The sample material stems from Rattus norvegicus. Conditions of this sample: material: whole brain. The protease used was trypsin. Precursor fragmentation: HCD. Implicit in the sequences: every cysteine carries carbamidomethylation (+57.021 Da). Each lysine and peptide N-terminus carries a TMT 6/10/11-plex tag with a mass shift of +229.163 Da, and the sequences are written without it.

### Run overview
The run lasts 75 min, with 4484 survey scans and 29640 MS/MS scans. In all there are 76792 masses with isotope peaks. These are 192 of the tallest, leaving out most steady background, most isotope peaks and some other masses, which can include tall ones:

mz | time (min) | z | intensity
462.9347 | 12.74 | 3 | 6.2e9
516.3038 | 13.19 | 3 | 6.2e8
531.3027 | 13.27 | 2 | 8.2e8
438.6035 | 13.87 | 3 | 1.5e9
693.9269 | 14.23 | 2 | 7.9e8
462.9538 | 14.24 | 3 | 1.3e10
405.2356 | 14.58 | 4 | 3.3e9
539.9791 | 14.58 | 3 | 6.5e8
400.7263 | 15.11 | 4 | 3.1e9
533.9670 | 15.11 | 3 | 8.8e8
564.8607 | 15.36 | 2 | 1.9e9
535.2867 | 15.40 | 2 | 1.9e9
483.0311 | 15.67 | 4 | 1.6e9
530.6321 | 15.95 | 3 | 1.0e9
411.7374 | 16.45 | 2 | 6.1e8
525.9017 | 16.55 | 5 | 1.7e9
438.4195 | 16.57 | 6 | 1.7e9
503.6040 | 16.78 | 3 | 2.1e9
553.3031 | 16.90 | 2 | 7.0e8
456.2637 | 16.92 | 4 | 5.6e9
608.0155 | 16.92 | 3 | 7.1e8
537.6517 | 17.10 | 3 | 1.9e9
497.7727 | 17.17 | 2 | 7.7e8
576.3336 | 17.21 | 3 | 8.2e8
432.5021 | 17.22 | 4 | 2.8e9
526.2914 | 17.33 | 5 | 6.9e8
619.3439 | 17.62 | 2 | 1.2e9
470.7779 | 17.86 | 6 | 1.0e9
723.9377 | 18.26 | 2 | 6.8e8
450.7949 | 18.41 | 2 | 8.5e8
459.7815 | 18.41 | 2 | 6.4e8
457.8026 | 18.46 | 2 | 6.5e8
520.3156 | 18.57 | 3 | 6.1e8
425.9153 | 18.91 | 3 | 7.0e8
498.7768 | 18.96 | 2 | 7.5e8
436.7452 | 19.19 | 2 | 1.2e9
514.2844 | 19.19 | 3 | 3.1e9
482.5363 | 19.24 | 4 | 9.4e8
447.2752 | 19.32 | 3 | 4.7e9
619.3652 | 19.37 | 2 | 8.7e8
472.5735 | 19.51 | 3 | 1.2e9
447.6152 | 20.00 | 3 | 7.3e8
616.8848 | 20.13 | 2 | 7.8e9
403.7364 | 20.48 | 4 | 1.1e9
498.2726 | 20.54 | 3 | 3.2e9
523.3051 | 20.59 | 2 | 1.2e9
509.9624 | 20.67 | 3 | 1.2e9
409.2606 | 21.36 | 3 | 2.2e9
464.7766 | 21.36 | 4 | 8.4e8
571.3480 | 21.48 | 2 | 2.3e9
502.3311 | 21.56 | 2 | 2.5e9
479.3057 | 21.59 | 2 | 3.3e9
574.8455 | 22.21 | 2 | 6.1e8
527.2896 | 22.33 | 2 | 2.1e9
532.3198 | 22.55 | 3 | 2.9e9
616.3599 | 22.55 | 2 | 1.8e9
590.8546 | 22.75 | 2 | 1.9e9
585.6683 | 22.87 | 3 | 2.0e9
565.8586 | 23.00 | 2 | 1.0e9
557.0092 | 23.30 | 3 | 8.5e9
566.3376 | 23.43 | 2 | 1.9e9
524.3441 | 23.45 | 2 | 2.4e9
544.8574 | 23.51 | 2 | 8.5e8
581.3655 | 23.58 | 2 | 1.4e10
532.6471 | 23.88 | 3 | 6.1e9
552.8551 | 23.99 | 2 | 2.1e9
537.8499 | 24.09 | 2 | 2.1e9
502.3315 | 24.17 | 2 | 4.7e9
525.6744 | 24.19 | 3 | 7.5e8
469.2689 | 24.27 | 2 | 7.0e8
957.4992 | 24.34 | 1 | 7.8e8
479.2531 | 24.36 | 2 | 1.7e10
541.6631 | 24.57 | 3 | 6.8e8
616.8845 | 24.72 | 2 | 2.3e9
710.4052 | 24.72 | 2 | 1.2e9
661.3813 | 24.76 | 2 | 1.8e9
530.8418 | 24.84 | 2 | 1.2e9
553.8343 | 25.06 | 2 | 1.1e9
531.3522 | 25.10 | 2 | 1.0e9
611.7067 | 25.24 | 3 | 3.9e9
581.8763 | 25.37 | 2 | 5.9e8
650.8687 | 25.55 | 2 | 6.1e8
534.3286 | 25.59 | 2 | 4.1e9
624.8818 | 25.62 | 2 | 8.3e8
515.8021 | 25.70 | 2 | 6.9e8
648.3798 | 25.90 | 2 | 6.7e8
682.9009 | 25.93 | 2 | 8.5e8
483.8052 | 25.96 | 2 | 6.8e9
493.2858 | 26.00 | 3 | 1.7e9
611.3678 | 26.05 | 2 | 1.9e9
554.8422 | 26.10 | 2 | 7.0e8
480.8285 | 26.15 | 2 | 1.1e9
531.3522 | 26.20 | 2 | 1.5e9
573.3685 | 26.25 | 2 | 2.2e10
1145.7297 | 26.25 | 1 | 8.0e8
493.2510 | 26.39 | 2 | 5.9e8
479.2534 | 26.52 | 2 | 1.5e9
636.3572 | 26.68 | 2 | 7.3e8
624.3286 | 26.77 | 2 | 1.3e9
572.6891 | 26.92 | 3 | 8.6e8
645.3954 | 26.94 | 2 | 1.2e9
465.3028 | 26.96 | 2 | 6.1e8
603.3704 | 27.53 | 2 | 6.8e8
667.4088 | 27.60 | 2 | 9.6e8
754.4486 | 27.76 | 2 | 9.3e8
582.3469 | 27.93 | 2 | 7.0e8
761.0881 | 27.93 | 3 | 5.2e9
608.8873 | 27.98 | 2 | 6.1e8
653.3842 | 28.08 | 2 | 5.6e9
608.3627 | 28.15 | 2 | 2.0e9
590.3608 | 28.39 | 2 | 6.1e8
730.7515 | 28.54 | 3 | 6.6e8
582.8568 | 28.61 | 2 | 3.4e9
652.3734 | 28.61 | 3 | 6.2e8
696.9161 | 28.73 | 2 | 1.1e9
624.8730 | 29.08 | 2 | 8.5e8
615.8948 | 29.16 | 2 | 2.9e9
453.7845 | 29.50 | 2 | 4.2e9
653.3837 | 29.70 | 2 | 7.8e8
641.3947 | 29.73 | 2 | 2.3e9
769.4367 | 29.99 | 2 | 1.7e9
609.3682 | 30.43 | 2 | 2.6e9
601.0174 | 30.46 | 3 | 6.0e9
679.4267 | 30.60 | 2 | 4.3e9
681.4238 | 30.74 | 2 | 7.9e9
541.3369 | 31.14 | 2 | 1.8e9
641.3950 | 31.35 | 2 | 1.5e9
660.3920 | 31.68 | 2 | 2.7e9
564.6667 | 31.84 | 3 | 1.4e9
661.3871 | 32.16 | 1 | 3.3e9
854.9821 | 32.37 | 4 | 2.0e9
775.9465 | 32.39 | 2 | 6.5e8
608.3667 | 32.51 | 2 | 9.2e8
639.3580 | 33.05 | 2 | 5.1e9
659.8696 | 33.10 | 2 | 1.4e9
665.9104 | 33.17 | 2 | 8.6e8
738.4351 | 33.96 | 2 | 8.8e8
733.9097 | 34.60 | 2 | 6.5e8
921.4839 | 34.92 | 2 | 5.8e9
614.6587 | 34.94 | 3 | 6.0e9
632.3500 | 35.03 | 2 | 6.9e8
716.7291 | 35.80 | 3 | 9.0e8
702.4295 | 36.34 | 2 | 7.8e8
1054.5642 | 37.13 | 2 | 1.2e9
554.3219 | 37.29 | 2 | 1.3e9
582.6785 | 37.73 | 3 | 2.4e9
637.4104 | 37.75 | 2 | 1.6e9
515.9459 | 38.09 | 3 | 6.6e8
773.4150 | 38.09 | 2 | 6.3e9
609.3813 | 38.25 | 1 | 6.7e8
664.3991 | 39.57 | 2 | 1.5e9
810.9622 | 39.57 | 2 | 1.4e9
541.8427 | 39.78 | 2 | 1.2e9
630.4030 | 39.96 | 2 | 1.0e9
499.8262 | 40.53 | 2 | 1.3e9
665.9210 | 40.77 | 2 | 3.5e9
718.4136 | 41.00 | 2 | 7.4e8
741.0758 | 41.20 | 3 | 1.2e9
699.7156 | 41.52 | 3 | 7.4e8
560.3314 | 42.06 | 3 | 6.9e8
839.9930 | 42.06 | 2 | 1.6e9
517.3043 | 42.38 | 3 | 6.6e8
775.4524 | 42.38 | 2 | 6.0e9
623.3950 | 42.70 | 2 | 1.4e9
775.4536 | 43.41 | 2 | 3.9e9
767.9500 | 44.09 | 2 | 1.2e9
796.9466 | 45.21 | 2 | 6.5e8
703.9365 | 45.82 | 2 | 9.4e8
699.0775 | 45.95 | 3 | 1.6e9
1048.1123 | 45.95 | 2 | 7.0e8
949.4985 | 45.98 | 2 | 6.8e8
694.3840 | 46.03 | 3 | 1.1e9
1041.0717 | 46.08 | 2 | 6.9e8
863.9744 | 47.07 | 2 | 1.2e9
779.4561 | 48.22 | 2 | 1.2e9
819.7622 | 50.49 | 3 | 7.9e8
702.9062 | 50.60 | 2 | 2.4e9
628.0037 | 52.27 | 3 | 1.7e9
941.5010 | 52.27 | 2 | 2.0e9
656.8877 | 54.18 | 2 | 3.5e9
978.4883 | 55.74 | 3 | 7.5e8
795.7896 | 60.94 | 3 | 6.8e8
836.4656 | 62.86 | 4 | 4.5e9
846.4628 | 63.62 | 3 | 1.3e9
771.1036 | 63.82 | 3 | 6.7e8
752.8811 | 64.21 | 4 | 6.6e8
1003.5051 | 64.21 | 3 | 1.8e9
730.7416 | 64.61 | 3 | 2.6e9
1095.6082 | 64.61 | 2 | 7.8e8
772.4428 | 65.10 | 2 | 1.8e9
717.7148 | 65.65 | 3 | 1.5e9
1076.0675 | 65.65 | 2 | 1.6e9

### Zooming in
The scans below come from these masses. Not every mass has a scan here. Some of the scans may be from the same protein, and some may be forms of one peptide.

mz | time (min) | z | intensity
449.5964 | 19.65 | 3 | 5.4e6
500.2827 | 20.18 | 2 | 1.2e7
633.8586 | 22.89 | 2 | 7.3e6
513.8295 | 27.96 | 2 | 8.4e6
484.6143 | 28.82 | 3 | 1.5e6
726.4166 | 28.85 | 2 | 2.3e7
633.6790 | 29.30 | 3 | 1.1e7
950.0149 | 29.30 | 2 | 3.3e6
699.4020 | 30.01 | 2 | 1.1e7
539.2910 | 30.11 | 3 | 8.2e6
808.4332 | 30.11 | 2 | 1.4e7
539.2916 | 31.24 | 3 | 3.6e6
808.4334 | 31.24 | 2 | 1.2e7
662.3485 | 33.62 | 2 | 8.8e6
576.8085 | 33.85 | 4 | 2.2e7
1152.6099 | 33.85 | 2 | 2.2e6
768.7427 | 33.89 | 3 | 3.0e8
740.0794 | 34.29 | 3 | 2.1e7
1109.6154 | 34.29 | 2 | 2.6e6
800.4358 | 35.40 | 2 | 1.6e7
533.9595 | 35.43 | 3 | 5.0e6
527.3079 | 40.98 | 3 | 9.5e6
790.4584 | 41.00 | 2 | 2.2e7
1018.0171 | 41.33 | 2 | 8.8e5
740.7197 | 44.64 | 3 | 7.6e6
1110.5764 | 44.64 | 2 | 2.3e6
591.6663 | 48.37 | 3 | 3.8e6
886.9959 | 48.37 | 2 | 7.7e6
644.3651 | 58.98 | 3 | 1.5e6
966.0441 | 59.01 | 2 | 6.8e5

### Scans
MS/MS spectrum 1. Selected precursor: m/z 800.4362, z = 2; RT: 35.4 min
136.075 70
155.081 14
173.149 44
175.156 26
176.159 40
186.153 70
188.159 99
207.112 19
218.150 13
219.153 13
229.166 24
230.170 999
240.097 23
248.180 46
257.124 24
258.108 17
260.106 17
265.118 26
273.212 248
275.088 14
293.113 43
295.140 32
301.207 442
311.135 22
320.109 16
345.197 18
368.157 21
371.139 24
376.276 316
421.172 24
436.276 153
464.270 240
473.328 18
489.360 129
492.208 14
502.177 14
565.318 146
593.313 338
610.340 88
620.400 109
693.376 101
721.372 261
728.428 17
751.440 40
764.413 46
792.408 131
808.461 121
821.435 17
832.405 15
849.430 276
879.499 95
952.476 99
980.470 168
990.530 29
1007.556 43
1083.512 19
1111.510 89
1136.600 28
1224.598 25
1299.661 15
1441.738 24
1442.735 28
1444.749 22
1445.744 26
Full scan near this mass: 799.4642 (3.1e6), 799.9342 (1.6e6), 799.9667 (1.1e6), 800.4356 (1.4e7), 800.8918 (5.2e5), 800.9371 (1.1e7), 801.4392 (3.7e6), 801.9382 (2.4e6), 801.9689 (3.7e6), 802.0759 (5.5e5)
Interpreted peaks: y(1) +K = 376.276, y(2) +L = 489.360, y(3) +M = 620.400, y(4) +M = 751.440, y(5) +G = 808.461, y(6) +A = 879.499, y(7) +Q = 1007.556, y(8) +E = 1136.600, y(9) +Y = 1299.661, b(1) +A = 301.207, b(2) +Y = 464.270, b(3) +E = 593.313, b(4) +Q = 721.372, b(5) +A = 792.408, b(6) +G = 849.430, b(7) +M = 980.470, b(8) +M = 1111.510, b(9) +L = 1224.598, y(7)-17 = 990.530, b(6)-17 = 832.405, a(1) = 273.212, a(2) = 436.276, a(3) = 565.318, a(4) = 693.376, a(5) = 764.413, a(6) = 821.435, a(7) = 952.476, a(8) = 1083.512, internal EQ-18 = 240.097, internal QAG = 257.124, internal EQ = 258.108, internal AGM = 260.106, internal YE-28 = 265.118, internal YE = 293.113, internal GMM = 320.109, internal YEQ = 421.172, internal YEQA = 492.208, immonium Y = 136.075, tag ion = 230.170
Best match: AYEQAGMMLK, 99%

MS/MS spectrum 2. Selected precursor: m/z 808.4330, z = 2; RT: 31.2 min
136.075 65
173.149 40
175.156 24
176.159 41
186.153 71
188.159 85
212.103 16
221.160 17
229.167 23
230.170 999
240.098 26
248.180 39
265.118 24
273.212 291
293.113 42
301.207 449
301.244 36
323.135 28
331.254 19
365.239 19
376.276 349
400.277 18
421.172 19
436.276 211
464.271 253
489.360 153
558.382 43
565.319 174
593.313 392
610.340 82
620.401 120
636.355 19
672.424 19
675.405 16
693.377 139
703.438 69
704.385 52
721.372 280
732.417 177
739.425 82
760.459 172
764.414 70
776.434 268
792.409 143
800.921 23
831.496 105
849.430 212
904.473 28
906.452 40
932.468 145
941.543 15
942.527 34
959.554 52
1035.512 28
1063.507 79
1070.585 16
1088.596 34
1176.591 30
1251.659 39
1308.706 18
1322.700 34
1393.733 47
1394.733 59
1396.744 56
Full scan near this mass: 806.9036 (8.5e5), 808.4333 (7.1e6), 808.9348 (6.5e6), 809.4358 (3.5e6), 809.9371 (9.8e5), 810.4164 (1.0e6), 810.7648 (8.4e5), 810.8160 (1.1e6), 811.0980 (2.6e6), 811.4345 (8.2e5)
Relative to scan 1, the neutral mass is about 15.99 Da heavier. The peaks in common include that scan's b(2), b(3), b(4), b(5), b(6), y(1), y(2) and y(3).
Interpreted peaks: y(1) +K = 376.276, y(2) +L = 489.360, y(3) +M = 620.401, b(1) +A = 301.207, b(2) +Y = 464.271, b(3) +E = 593.313, b(4) +Q = 721.372, b(5) +A = 792.409, b(6) +G = 849.430, y(4)-64 = 703.438, y(5)-64 = 760.459, y(6)-64 = 831.496, y(7)-64 = 959.554, y(8)-64 = 1088.596, y(9)-64 = 1251.659, b(7)-64 = 932.468, b(8)-64 = 1063.507, b(9)-64 = 1176.591, a(1) = 273.212, a(2) = 436.276, a(3) = 565.319, a(4) = 693.377, a(5) = 764.414, p-64(2+) = 776.434, internal YE-28 = 265.118, internal YE = 293.113, internal YEQ = 421.172, immonium Y = 136.075, tag ion = 230.170
Best match: AYEQAGM[+15.9949]MLK, 98%

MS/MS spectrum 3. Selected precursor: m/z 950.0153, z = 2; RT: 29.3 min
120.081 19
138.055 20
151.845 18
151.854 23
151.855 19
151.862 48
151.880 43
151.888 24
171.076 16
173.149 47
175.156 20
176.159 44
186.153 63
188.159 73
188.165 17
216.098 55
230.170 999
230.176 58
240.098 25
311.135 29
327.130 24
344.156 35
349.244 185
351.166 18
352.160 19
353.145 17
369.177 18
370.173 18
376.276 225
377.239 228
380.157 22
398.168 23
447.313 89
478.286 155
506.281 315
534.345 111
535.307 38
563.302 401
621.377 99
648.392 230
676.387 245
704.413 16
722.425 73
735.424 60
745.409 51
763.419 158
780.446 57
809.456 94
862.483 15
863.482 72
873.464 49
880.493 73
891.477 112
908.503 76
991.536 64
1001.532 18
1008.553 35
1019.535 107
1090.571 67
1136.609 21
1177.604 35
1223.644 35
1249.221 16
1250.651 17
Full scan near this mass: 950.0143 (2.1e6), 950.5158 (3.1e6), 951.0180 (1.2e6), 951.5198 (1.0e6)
Interpreted peaks: y(1) +K = 376.276, y(2) +A = 447.313, y(3) +S = 534.345, y(4) +S = 621.377, y(5) +T = 722.425, y(6) +S = 809.456, y(7) +A = 880.493, y(8) +Q = 1008.553, y(9) +Q = 1136.609, y(10) +S = 1223.644, b(1) +F = 377.239, b(2) +E = 506.281, b(3) +G = 563.302, b(4) +L = 676.387, b(5) +S = 763.419, b(6) +Q = 891.477, b(7) +Q = 1019.535, b(8) +A = 1090.571, b(9) +S = 1177.604, y(5)-18 = 704.413, y(7)-18 = 862.483, b(5)-18 = 745.409, b(6)-18 = 873.464, b(7)-18 = 1001.532, a(1) = 349.244, a(2) = 478.286, a(3) = 535.307, a(4) = 648.392, a(5) = 735.424, a(6) = 863.482, a(7) = 991.536, internal SQ = 216.098, internal SQQ = 344.156, immonium F = 120.081, tag ion = 230.170
Best match: FEGLSQQASTSSAK, 99%

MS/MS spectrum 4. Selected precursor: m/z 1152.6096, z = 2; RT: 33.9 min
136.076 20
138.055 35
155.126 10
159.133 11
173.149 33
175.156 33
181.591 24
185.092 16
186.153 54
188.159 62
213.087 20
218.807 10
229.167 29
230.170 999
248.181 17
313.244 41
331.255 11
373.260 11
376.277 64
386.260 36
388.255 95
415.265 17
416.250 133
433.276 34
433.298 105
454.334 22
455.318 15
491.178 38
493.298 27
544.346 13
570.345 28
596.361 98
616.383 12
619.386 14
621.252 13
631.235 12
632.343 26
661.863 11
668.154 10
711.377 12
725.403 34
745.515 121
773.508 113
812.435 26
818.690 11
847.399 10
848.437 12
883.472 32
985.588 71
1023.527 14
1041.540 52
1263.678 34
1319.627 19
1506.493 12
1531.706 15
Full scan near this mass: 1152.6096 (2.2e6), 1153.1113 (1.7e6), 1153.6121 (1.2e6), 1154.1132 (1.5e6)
Interpreted peaks: y(1) +K = 376.277, y(2) +G = 433.298, y(3) +Y = 596.361, y(4) +E = 725.403, y(5) +S = 812.435, y(6) +A = 883.472, y(8) +SA = 1041.540, y(10) +YD = 1319.627, y(12) +PD = 1531.706, b(1) +W = 416.250, b(2) +K = 773.508, b(4) +PD = 985.588, b(6) +YD = 1263.678, b(8)(2+) +SA = 711.377, y(8)-18 = 1023.527, a(1) = 388.255, a(2) = 745.515, internal PDYD = 491.178, internal KPD = 570.345, immonium Y = 136.076, tag ion = 230.170
Best match: WKPDYDSAASEYGK, 99%

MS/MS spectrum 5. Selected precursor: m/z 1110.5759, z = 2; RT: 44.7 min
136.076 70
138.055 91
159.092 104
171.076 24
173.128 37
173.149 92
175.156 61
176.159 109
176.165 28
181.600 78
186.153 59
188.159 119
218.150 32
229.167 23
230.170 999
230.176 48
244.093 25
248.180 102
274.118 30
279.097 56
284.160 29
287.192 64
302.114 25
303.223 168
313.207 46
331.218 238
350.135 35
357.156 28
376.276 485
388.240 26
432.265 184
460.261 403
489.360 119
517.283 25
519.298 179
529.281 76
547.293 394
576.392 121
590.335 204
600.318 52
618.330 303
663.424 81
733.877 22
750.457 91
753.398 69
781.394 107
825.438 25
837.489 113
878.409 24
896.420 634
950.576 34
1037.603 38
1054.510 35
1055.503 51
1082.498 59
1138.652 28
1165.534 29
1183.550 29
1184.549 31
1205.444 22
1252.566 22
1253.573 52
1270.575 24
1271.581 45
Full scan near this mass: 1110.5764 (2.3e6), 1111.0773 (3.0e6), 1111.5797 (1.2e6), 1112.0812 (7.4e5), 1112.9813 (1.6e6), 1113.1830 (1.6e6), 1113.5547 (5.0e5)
Interpreted peaks: y(1) +K = 376.276, y(2) +I = 489.360, y(3) +S = 576.392, y(4) +S = 663.424, y(5) +S = 750.457, y(6) +S = 837.489, y(7) +L = 950.576, y(8) +S = 1037.603, y(9) +T = 1138.652, b(1) +T = 331.218, b(2) +E = 460.261, b(3) +S = 547.293, b(4) +A = 618.330, b(5) +Y = 781.394, b(6) +D = 896.420, b(7) +W = 1082.498, b(8) +T = 1183.550, b(9) +S = 1270.575, b(3)-18 = 529.281, b(4)-18 = 600.318, b(6)-18 = 878.409, b(8)-18 = 1165.534, b(9)-18 = 1252.566, a(1) = 303.223, a(2) = 432.265, a(4) = 590.335, a(5) = 753.398, a(7) = 1054.510, internal DW-28 = 274.118, internal YD = 279.097, internal DW = 302.114, internal AYD = 350.135, immonium Y = 136.076, immonium W = 159.092, tag ion = 230.170, b(8) isotope = 1184.549
Best match: TESAYDWTSLSSSSIK, 99%

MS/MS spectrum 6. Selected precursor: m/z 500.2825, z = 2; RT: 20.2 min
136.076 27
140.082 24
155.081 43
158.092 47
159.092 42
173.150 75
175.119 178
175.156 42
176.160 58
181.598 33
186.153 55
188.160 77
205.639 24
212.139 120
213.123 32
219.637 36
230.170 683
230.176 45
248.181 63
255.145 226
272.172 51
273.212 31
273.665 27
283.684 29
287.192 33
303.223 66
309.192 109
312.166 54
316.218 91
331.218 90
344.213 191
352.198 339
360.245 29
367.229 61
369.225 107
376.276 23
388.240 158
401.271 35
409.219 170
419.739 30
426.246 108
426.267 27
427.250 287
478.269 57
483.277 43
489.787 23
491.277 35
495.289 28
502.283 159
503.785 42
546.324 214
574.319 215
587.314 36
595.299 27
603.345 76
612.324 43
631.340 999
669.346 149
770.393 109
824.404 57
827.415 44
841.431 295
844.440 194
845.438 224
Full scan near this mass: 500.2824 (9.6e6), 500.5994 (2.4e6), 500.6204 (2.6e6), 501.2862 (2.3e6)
Interpreted peaks: y(1) +R = 175.119, y(2) +P = 272.172, y(3) +P = 369.225, y(4) +G = 426.246, y(5) +W = 612.324, y(6) +G = 669.346, b(1) +T = 331.218, b(2) +G = 388.240, b(3) +W = 574.319, b(4) +G = 631.340, y(1)-17 = 158.092, y(2)-17 = 255.145, y(3)-17 = 352.198, y(4)-17 = 409.219, y(5)-17 = 595.299, a(1) = 303.223, a(2) = 360.245, a(3) = 546.324, a(4) = 603.345, p-18(2+) = 491.277, internal GP = 155.081, immonium W = 159.092, tag ion = 230.170
Best match: TGWGPPR, 99%

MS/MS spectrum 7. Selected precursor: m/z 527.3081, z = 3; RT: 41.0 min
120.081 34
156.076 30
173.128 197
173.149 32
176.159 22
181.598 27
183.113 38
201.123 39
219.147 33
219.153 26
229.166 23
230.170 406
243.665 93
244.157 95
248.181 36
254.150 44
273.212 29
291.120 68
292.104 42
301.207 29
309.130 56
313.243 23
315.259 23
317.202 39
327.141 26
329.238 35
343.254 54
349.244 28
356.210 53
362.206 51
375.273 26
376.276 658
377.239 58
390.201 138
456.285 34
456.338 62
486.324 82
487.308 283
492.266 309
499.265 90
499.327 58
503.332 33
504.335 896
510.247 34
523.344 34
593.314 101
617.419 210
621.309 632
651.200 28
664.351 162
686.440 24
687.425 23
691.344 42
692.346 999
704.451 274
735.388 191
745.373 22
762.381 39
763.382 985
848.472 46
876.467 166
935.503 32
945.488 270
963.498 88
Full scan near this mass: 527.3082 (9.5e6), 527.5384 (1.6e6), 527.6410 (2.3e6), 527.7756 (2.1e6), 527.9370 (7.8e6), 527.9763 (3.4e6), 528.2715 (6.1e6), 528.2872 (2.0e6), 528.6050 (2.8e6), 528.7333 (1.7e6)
Interpreted peaks: y(1) +K = 376.276, y(2) +Q = 504.335, y(3) +I = 617.419, y(4) +S = 704.451, b(1) +F = 377.239, b(2) +D = 492.266, b(3) +E = 621.309, b(4) +A = 692.346, b(5) +A = 763.382, b(6) +L = 876.467, b(7) +S = 963.498, y(2)-18 = 486.324, y(2)-17 = 487.308, y(2)-17(2+) = 244.157, y(4)-18 = 686.440, y(4)-17 = 687.425, b(5)-18 = 745.373, b(7)-18 = 945.488, a(1) = 349.244, a(3) = 593.314, a(4) = 664.351, a(5) = 735.388, a(6) = 848.472, a(7) = 935.503, internal LS-28 = 173.128, internal LS-18 = 183.113, internal LS = 201.123, immonium F = 120.081, tag ion = 230.170
Best match: FDEAALSIQK, 99%

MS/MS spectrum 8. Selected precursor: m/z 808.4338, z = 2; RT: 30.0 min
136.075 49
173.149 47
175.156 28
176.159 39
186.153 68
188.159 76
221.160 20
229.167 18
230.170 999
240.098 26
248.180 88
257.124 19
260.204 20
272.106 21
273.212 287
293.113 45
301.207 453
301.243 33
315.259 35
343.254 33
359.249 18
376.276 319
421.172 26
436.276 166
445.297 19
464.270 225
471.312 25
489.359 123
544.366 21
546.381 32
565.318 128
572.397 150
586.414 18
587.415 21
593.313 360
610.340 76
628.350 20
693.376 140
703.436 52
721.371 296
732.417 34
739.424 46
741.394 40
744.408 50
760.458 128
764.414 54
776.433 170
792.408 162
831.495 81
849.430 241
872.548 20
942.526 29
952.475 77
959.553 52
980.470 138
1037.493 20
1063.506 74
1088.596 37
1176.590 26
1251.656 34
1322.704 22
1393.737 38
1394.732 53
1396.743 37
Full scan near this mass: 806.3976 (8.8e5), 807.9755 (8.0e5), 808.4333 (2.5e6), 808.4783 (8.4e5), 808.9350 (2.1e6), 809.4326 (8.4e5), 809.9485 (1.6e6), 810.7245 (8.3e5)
Same precursor as scan 2. A modification may sit on another residue here, which would move the fragments between the two sites. The peaks in common include that scan's b(1), b(2), b(3), b(4), b(5), b(6), y(1) and y(2).
Interpreted peaks: y(1) +K = 376.276, y(2) +L = 489.359, b(1) +A = 301.207, b(2) +Y = 464.270, b(3) +E = 593.313, b(4) +Q = 721.371, b(5) +A = 792.408, b(6) +G = 849.430, b(7) +M = 980.470, y(1)-17 = 359.249, y(3)-64 = 572.397, y(4)-64 = 703.436, y(5)-64 = 760.458, y(6)-64 = 831.495, y(7)-64 = 959.553, y(8)-64 = 1088.596, y(9)-64 = 1251.656, b(8)-64 = 1063.506, b(9)-64 = 1176.590, a(1) = 273.212, a(2) = 436.276, a(3) = 565.318, a(4) = 693.376, a(5) = 764.414, a(7) = 952.475, p-64(2+) = 776.433, internal QAG = 257.124, internal YE = 293.113, internal YEQ = 421.172, immonium Y = 136.075, tag ion = 230.170
Best match: AYEQAGMM[+15.9949]LK, 95%

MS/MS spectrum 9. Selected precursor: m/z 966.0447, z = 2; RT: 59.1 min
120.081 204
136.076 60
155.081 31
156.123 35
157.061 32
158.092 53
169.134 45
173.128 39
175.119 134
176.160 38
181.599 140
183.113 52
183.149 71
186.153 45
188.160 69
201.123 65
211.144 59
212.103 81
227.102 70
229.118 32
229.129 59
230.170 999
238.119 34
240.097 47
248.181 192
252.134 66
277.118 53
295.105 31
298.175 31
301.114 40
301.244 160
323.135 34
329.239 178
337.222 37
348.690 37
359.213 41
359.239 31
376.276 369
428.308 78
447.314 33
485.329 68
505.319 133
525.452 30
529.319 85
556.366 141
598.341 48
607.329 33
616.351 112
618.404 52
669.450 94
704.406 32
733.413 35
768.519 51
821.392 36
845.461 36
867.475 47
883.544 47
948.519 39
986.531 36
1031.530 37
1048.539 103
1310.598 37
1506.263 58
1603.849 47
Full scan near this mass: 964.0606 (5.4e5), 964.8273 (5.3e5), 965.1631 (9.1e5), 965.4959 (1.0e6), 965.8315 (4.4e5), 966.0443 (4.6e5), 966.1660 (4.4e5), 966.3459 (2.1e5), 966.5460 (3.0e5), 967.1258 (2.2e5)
Interpreted peaks: y(1) +R = 175.119, y(3) +LA = 359.239, y(9) = 1048.539, b(1) +V = 329.239, b(2) +V = 428.308, b(3) +G = 485.329, b(4) +A = 556.366, b(5) +L = 669.450, b(6) +V = 768.519, b(7) +D = 883.544, y(1)-17 = 158.092, y(2)-17 = 229.129, a(1) = 301.244, internal DQG = 301.114, immonium F = 120.081, tag ion = 230.170
Best match: VVGALVDQGVFEELAR, 99%

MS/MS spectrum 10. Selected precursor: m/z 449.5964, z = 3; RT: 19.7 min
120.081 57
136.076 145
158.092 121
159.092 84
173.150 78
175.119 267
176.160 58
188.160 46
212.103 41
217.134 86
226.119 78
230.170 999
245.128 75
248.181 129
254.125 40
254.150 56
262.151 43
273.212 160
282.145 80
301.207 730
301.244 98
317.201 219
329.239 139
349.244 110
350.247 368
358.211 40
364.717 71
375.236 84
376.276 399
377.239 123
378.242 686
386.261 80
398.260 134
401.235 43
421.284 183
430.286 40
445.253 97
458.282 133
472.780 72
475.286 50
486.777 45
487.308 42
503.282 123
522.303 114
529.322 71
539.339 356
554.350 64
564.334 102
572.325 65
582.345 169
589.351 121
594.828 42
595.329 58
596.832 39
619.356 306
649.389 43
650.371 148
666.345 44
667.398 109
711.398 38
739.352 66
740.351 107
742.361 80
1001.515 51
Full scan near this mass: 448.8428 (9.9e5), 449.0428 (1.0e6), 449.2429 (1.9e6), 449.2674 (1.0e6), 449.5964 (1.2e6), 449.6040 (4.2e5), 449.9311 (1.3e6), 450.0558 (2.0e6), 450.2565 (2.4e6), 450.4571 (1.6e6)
Interpreted peaks: y(1) +R = 175.119, y(2) +S = 262.151, y(3) +L = 375.236, y(4) +F = 522.303, y(5) +P = 619.356, y(7)(2+) +NR = 445.253, b(1) +V = 329.239, b(2) +E = 458.282, b(3) +N = 572.325, b(4)(2+) +R = 364.717, b(6)(2+) +PF = 486.777, y(1)-17 = 158.092, y(2)-17 = 245.128, y(3)-17 = 358.211, y(8)-17 = 1001.515, b(4)-17 = 711.398, a(1) = 301.244, a(2) = 430.286, immonium F = 120.081, tag ion = 230.170
Best match: VENRPFLSR, 99%

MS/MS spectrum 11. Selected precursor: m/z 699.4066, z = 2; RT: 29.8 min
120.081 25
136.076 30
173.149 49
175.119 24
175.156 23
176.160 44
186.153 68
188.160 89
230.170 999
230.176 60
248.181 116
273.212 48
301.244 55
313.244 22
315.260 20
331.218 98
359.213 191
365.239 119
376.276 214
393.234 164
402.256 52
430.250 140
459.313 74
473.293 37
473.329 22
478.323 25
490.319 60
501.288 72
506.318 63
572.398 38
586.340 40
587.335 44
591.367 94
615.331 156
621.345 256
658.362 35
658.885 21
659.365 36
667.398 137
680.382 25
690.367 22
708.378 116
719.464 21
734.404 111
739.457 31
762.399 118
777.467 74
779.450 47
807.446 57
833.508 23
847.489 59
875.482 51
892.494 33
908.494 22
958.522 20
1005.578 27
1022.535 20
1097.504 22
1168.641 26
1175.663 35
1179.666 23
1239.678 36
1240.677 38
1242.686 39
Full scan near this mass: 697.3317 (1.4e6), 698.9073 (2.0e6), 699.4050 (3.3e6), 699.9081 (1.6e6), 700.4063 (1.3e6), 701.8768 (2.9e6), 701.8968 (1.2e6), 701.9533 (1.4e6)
Interpreted peaks: y(1) +K = 376.276, y(2) +N = 490.319, y(3) +T = 591.367, y(5) +SV = 777.467, y(6) +D = 892.494, y(7) +L = 1005.578, b(1) +Y = 393.234, b(2) +L = 506.318, b(3) +D = 621.345, b(4) +S = 708.378, b(5) +V = 807.446, b(6) +T = 908.494, b(7) +N = 1022.535, y(2)-17 = 473.293, b(4)-18 = 690.367, a(1) = 365.239, a(2) = 478.323, a(4) = 680.382, a(5) = 779.450, immonium Y = 136.076, tag ion = 230.170
Best match: YLDSVTNK, 99%

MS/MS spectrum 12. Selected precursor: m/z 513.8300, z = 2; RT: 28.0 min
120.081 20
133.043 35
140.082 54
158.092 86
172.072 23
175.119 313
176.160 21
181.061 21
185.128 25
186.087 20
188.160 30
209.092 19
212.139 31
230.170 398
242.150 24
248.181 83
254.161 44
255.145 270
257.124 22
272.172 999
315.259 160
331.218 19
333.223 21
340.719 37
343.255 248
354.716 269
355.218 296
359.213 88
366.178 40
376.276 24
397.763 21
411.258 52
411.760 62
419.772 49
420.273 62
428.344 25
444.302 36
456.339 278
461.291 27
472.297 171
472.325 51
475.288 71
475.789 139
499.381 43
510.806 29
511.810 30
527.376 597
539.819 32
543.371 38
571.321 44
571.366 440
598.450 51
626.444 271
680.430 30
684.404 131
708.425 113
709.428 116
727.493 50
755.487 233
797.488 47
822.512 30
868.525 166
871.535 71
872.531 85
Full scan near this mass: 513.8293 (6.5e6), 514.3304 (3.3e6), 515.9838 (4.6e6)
Interpreted peaks: y(1) +R = 175.119, y(2) +P = 272.172, y(5) +AVE = 571.321, y(6) +L = 684.404, b(1) +I = 343.255, b(2) +L = 456.339, b(3) +A = 527.376, b(4) +V = 626.444, b(5) +E = 755.487, y(1)-17 = 158.092, y(2)-18 = 254.161, y(2)-17 = 255.145, a(1) = 315.259, a(2) = 428.344, a(3) = 499.381, a(4) = 598.450, a(5) = 727.493, internal LA = 185.128, tag ion = 230.170
Best match: ILAVEPR, 99%

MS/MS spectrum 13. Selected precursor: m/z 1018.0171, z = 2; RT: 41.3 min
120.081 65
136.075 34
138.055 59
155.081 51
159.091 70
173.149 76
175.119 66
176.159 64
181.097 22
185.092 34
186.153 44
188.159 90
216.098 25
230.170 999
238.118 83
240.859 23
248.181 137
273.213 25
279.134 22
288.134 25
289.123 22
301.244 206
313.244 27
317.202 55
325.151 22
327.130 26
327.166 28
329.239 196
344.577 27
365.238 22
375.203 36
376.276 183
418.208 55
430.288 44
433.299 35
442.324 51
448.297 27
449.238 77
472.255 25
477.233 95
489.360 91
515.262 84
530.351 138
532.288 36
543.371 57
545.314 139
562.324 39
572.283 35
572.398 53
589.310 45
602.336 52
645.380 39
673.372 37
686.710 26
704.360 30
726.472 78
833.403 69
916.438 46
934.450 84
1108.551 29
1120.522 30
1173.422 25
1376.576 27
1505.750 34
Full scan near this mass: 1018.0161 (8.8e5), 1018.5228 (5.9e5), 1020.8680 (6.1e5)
Interpreted peaks: y(1) +R = 175.119, y(4) +PPY = 532.288, y(5) +G = 589.310, b(1) +S = 317.202, b(2) +C = 477.233, b(4) +LN = 704.360, b(5) +E = 833.403, b(6) +T = 934.450, b(7) +W = 1120.522, y(3)-17 = 418.208, y(4)-17 = 515.262, y(5)-17 = 572.283, b(6)-18 = 916.438, a(2) = 449.238, a(3) = 562.324, immonium Y = 136.075, immonium W = 159.091, tag ion = 230.170
Best match: SCLNETWVVQGPPYR, 99%

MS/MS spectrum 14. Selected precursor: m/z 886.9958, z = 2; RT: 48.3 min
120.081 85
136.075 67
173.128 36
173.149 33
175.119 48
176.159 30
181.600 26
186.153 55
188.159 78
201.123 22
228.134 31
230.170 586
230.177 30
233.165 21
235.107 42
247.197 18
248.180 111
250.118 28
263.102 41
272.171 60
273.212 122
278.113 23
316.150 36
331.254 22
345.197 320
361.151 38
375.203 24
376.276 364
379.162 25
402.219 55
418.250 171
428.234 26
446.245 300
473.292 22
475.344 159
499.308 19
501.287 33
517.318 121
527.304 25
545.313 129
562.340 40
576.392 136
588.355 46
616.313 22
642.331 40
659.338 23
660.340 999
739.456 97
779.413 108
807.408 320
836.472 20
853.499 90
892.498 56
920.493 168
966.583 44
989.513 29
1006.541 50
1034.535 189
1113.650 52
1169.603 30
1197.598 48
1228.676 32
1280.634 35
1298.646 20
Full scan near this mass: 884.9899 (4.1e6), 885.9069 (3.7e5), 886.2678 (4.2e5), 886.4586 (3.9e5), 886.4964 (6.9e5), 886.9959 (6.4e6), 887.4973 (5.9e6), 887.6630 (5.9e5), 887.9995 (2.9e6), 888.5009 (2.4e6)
Interpreted peaks: y(1) +K = 376.276, y(2) +V = 475.344, y(3) +T = 576.392, y(4) +Y = 739.456, y(5) +N = 853.499, y(6) +L = 966.583, y(7) +F = 1113.650, y(8) +D = 1228.676, b(1) +D = 345.197, b(2) +T = 446.245, b(3) +V = 545.313, b(4) +D = 660.340, b(5) +F = 807.408, b(6) +L = 920.493, b(7) +N = 1034.535, b(8) +Y = 1197.598, b(9) +T = 1298.646, y(5)-17 = 836.472, b(2)-18 = 428.234, b(3)-18 = 527.304, b(4)-18 = 642.331, b(9)-18 = 1280.634, a(2) = 418.250, a(3) = 517.318, a(5) = 779.413, a(6) = 892.498, a(7) = 1006.541, a(8) = 1169.603, internal TV-28 = 173.128, internal TV = 201.123, internal LN = 228.134, internal DF-28 = 235.107, internal NY-28 = 250.118, internal DF = 263.102, internal NY = 278.113, internal TVD = 316.150, internal NYT-18 = 361.151, internal FLN = 375.203, internal NYT = 379.162, immonium F = 120.081, immonium Y = 136.075, tag ion = 230.170
Best match: DTVDFLNYTVK, 99%

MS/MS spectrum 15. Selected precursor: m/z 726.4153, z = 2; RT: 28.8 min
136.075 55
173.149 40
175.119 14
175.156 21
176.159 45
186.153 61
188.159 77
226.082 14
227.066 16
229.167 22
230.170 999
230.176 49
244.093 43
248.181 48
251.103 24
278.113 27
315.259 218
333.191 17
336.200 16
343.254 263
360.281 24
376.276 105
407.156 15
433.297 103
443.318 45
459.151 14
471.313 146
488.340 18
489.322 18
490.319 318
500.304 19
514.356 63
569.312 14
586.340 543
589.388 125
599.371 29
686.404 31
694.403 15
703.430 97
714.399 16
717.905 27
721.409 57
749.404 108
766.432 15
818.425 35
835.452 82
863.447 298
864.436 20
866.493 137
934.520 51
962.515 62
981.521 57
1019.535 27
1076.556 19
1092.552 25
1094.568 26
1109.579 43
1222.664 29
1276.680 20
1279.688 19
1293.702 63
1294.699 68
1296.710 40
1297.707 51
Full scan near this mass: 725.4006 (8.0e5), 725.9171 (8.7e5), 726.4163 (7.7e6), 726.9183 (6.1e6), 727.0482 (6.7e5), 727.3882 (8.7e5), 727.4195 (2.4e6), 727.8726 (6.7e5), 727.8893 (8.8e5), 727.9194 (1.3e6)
Interpreted peaks: y(1) +K = 376.276, y(2) +G = 433.297, y(3) +G = 490.319, y(4) +V = 589.388, y(5) +N = 703.430, y(6) +Y = 866.493, y(7) +D = 981.521, y(8) +Q = 1109.579, b(1) +L = 343.254, b(2) +Q = 471.313, b(3) +D = 586.340, b(4) +Y = 749.404, b(5) +N = 863.447, b(6) +V = 962.515, b(7) +G = 1019.535, b(8) +G = 1076.556, y(5)-17 = 686.404, y(8)-17 = 1092.552, b(3)-17 = 569.312, a(1) = 315.259, a(2) = 443.318, a(4) = 721.409, a(5) = 835.452, a(6) = 934.520, p-17(2+) = 717.905, internal QD = 244.093, internal YN = 278.113, internal QDY = 407.156, immonium Y = 136.075, tag ion = 230.170
Best match: LQDYNVGGK, 99%

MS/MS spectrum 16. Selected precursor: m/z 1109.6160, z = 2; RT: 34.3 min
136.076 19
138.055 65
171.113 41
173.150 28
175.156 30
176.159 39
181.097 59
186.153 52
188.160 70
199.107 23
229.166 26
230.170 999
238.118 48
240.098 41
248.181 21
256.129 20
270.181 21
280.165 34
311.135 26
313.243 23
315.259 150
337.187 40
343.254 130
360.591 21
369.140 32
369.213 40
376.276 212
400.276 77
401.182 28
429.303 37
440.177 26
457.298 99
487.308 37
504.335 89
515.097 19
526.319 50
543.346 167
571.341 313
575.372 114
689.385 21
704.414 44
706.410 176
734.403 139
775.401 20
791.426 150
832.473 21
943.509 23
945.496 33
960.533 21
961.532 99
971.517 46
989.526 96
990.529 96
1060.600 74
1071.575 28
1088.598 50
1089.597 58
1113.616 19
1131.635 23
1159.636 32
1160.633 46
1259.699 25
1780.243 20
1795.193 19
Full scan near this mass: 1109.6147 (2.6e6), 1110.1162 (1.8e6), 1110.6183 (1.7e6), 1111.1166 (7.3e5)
Interpreted peaks: y(1) +K = 376.276, y(2) +Q = 504.335, y(3) +A = 575.372, y(4) +E = 704.414, y(5) +Q = 832.473, y(6) +Q = 960.533, b(1) +L = 343.254, b(2) +G = 400.276, b(3) +G = 457.298, b(4) +N = 571.341, b(5) +Y = 734.403, b(6) +G = 791.426, b(8) +PT = 989.526, b(9) +V = 1088.598, b(10) +A = 1159.636, y(2)-17 = 487.308, y(6)-17 = 943.509, y(8)-17 = 1113.616, b(8)-18 = 971.517, b(9)-17 = 1071.575, a(1) = 315.259, a(3) = 429.303, a(4) = 543.346, a(5) = 706.410, a(8) = 961.532, a(9) = 1060.600, a(10) = 1131.635, internal VA = 171.113, internal PT-18 = 181.097, internal PT = 199.107, internal GPT-18 = 238.118, internal GPT = 256.129, internal VAV = 270.181, internal PTVA = 369.213, immonium Y = 136.076, tag ion = 230.170, b(8) isotope = 990.529, b(9) isotope = 1089.597
Best match: LGGNYGPTVAVQQEAQK, 99%

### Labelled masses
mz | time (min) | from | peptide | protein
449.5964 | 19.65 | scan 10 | VENRPFLSR | Ntm
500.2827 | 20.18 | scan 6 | TGWGPPR | Bcat2
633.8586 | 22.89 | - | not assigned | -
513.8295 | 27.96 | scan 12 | ILAVEPR | Trmt1
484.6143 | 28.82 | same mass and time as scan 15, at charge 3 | LQDYNVGGK | Bag6
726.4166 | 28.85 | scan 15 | LQDYNVGGK | Bag6
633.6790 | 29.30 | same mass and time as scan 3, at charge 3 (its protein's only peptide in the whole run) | FEGLSQQASTSSAK | Asap1 (rests on one peptide)
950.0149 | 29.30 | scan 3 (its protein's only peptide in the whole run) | FEGLSQQASTSSAK | Asap1 (rests on one peptide)
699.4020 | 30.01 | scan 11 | YLDSVTNK | Tbc1d9
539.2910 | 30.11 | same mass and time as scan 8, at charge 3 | AYEQAGMM[+15.9949]LK | Napg
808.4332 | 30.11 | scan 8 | AYEQAGMM[+15.9949]LK | Napg
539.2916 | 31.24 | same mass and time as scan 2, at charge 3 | AYEQAGM[+15.9949]MLK | Napg
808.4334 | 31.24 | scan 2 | AYEQAGM[+15.9949]MLK | Napg
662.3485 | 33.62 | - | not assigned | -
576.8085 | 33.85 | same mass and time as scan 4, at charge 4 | WKPDYDSAASEYGK | Napg
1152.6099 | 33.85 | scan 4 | WKPDYDSAASEYGK | Napg
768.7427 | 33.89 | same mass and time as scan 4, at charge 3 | WKPDYDSAASEYGK | Napg
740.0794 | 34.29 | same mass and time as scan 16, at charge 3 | LGGNYGPTVAVQQEAQK | Bcat2
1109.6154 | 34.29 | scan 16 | LGGNYGPTVAVQQEAQK | Bcat2
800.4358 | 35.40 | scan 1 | AYEQAGMMLK | Napg
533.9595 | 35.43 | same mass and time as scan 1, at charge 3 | AYEQAGMMLK | Napg
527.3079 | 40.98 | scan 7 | FDEAALSIQK | Napg
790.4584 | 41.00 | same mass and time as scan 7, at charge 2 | FDEAALSIQK | Napg
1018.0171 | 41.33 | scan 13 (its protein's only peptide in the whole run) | SCLNETWVVQGPPYR | Trim25 (rests on one peptide)
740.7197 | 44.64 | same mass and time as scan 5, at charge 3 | TESAYDWTSLSSSSIK | Raph1
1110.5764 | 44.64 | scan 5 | TESAYDWTSLSSSSIK | Raph1
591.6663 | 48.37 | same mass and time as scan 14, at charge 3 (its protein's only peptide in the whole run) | DTVDFLNYTVK | Eps8 (rests on one peptide)
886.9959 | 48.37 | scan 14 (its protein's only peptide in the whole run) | DTVDFLNYTVK | Eps8 (rests on one peptide)
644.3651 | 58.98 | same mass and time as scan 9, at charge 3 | VVGALVDQGVFEELAR | Tbc1d9
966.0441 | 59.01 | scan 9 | VVGALVDQGVFEELAR | Tbc1d9

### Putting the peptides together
- Scans 1, 2, 4, 7 and 8: 3 peptides of Gamma-soluble NSF attachment protein (Napg, A6IXL2). These scans cover residues 27-40, 77-86 and 170-179 of its 312 residues.
- Scans 6 and 16: 2 peptides of Branched-chain-amino-acid aminotransferase, mitochondrial (Bcat2, O35854). These scans cover residues 74-80 and 231-247 of its 393 residues.
- Scans 9 and 11: 2 peptides of TBC1 domain family member 9 (Tbc1d9, D3ZXE3). These scans cover residues 637-652 and 735-742 of its 1262 residues.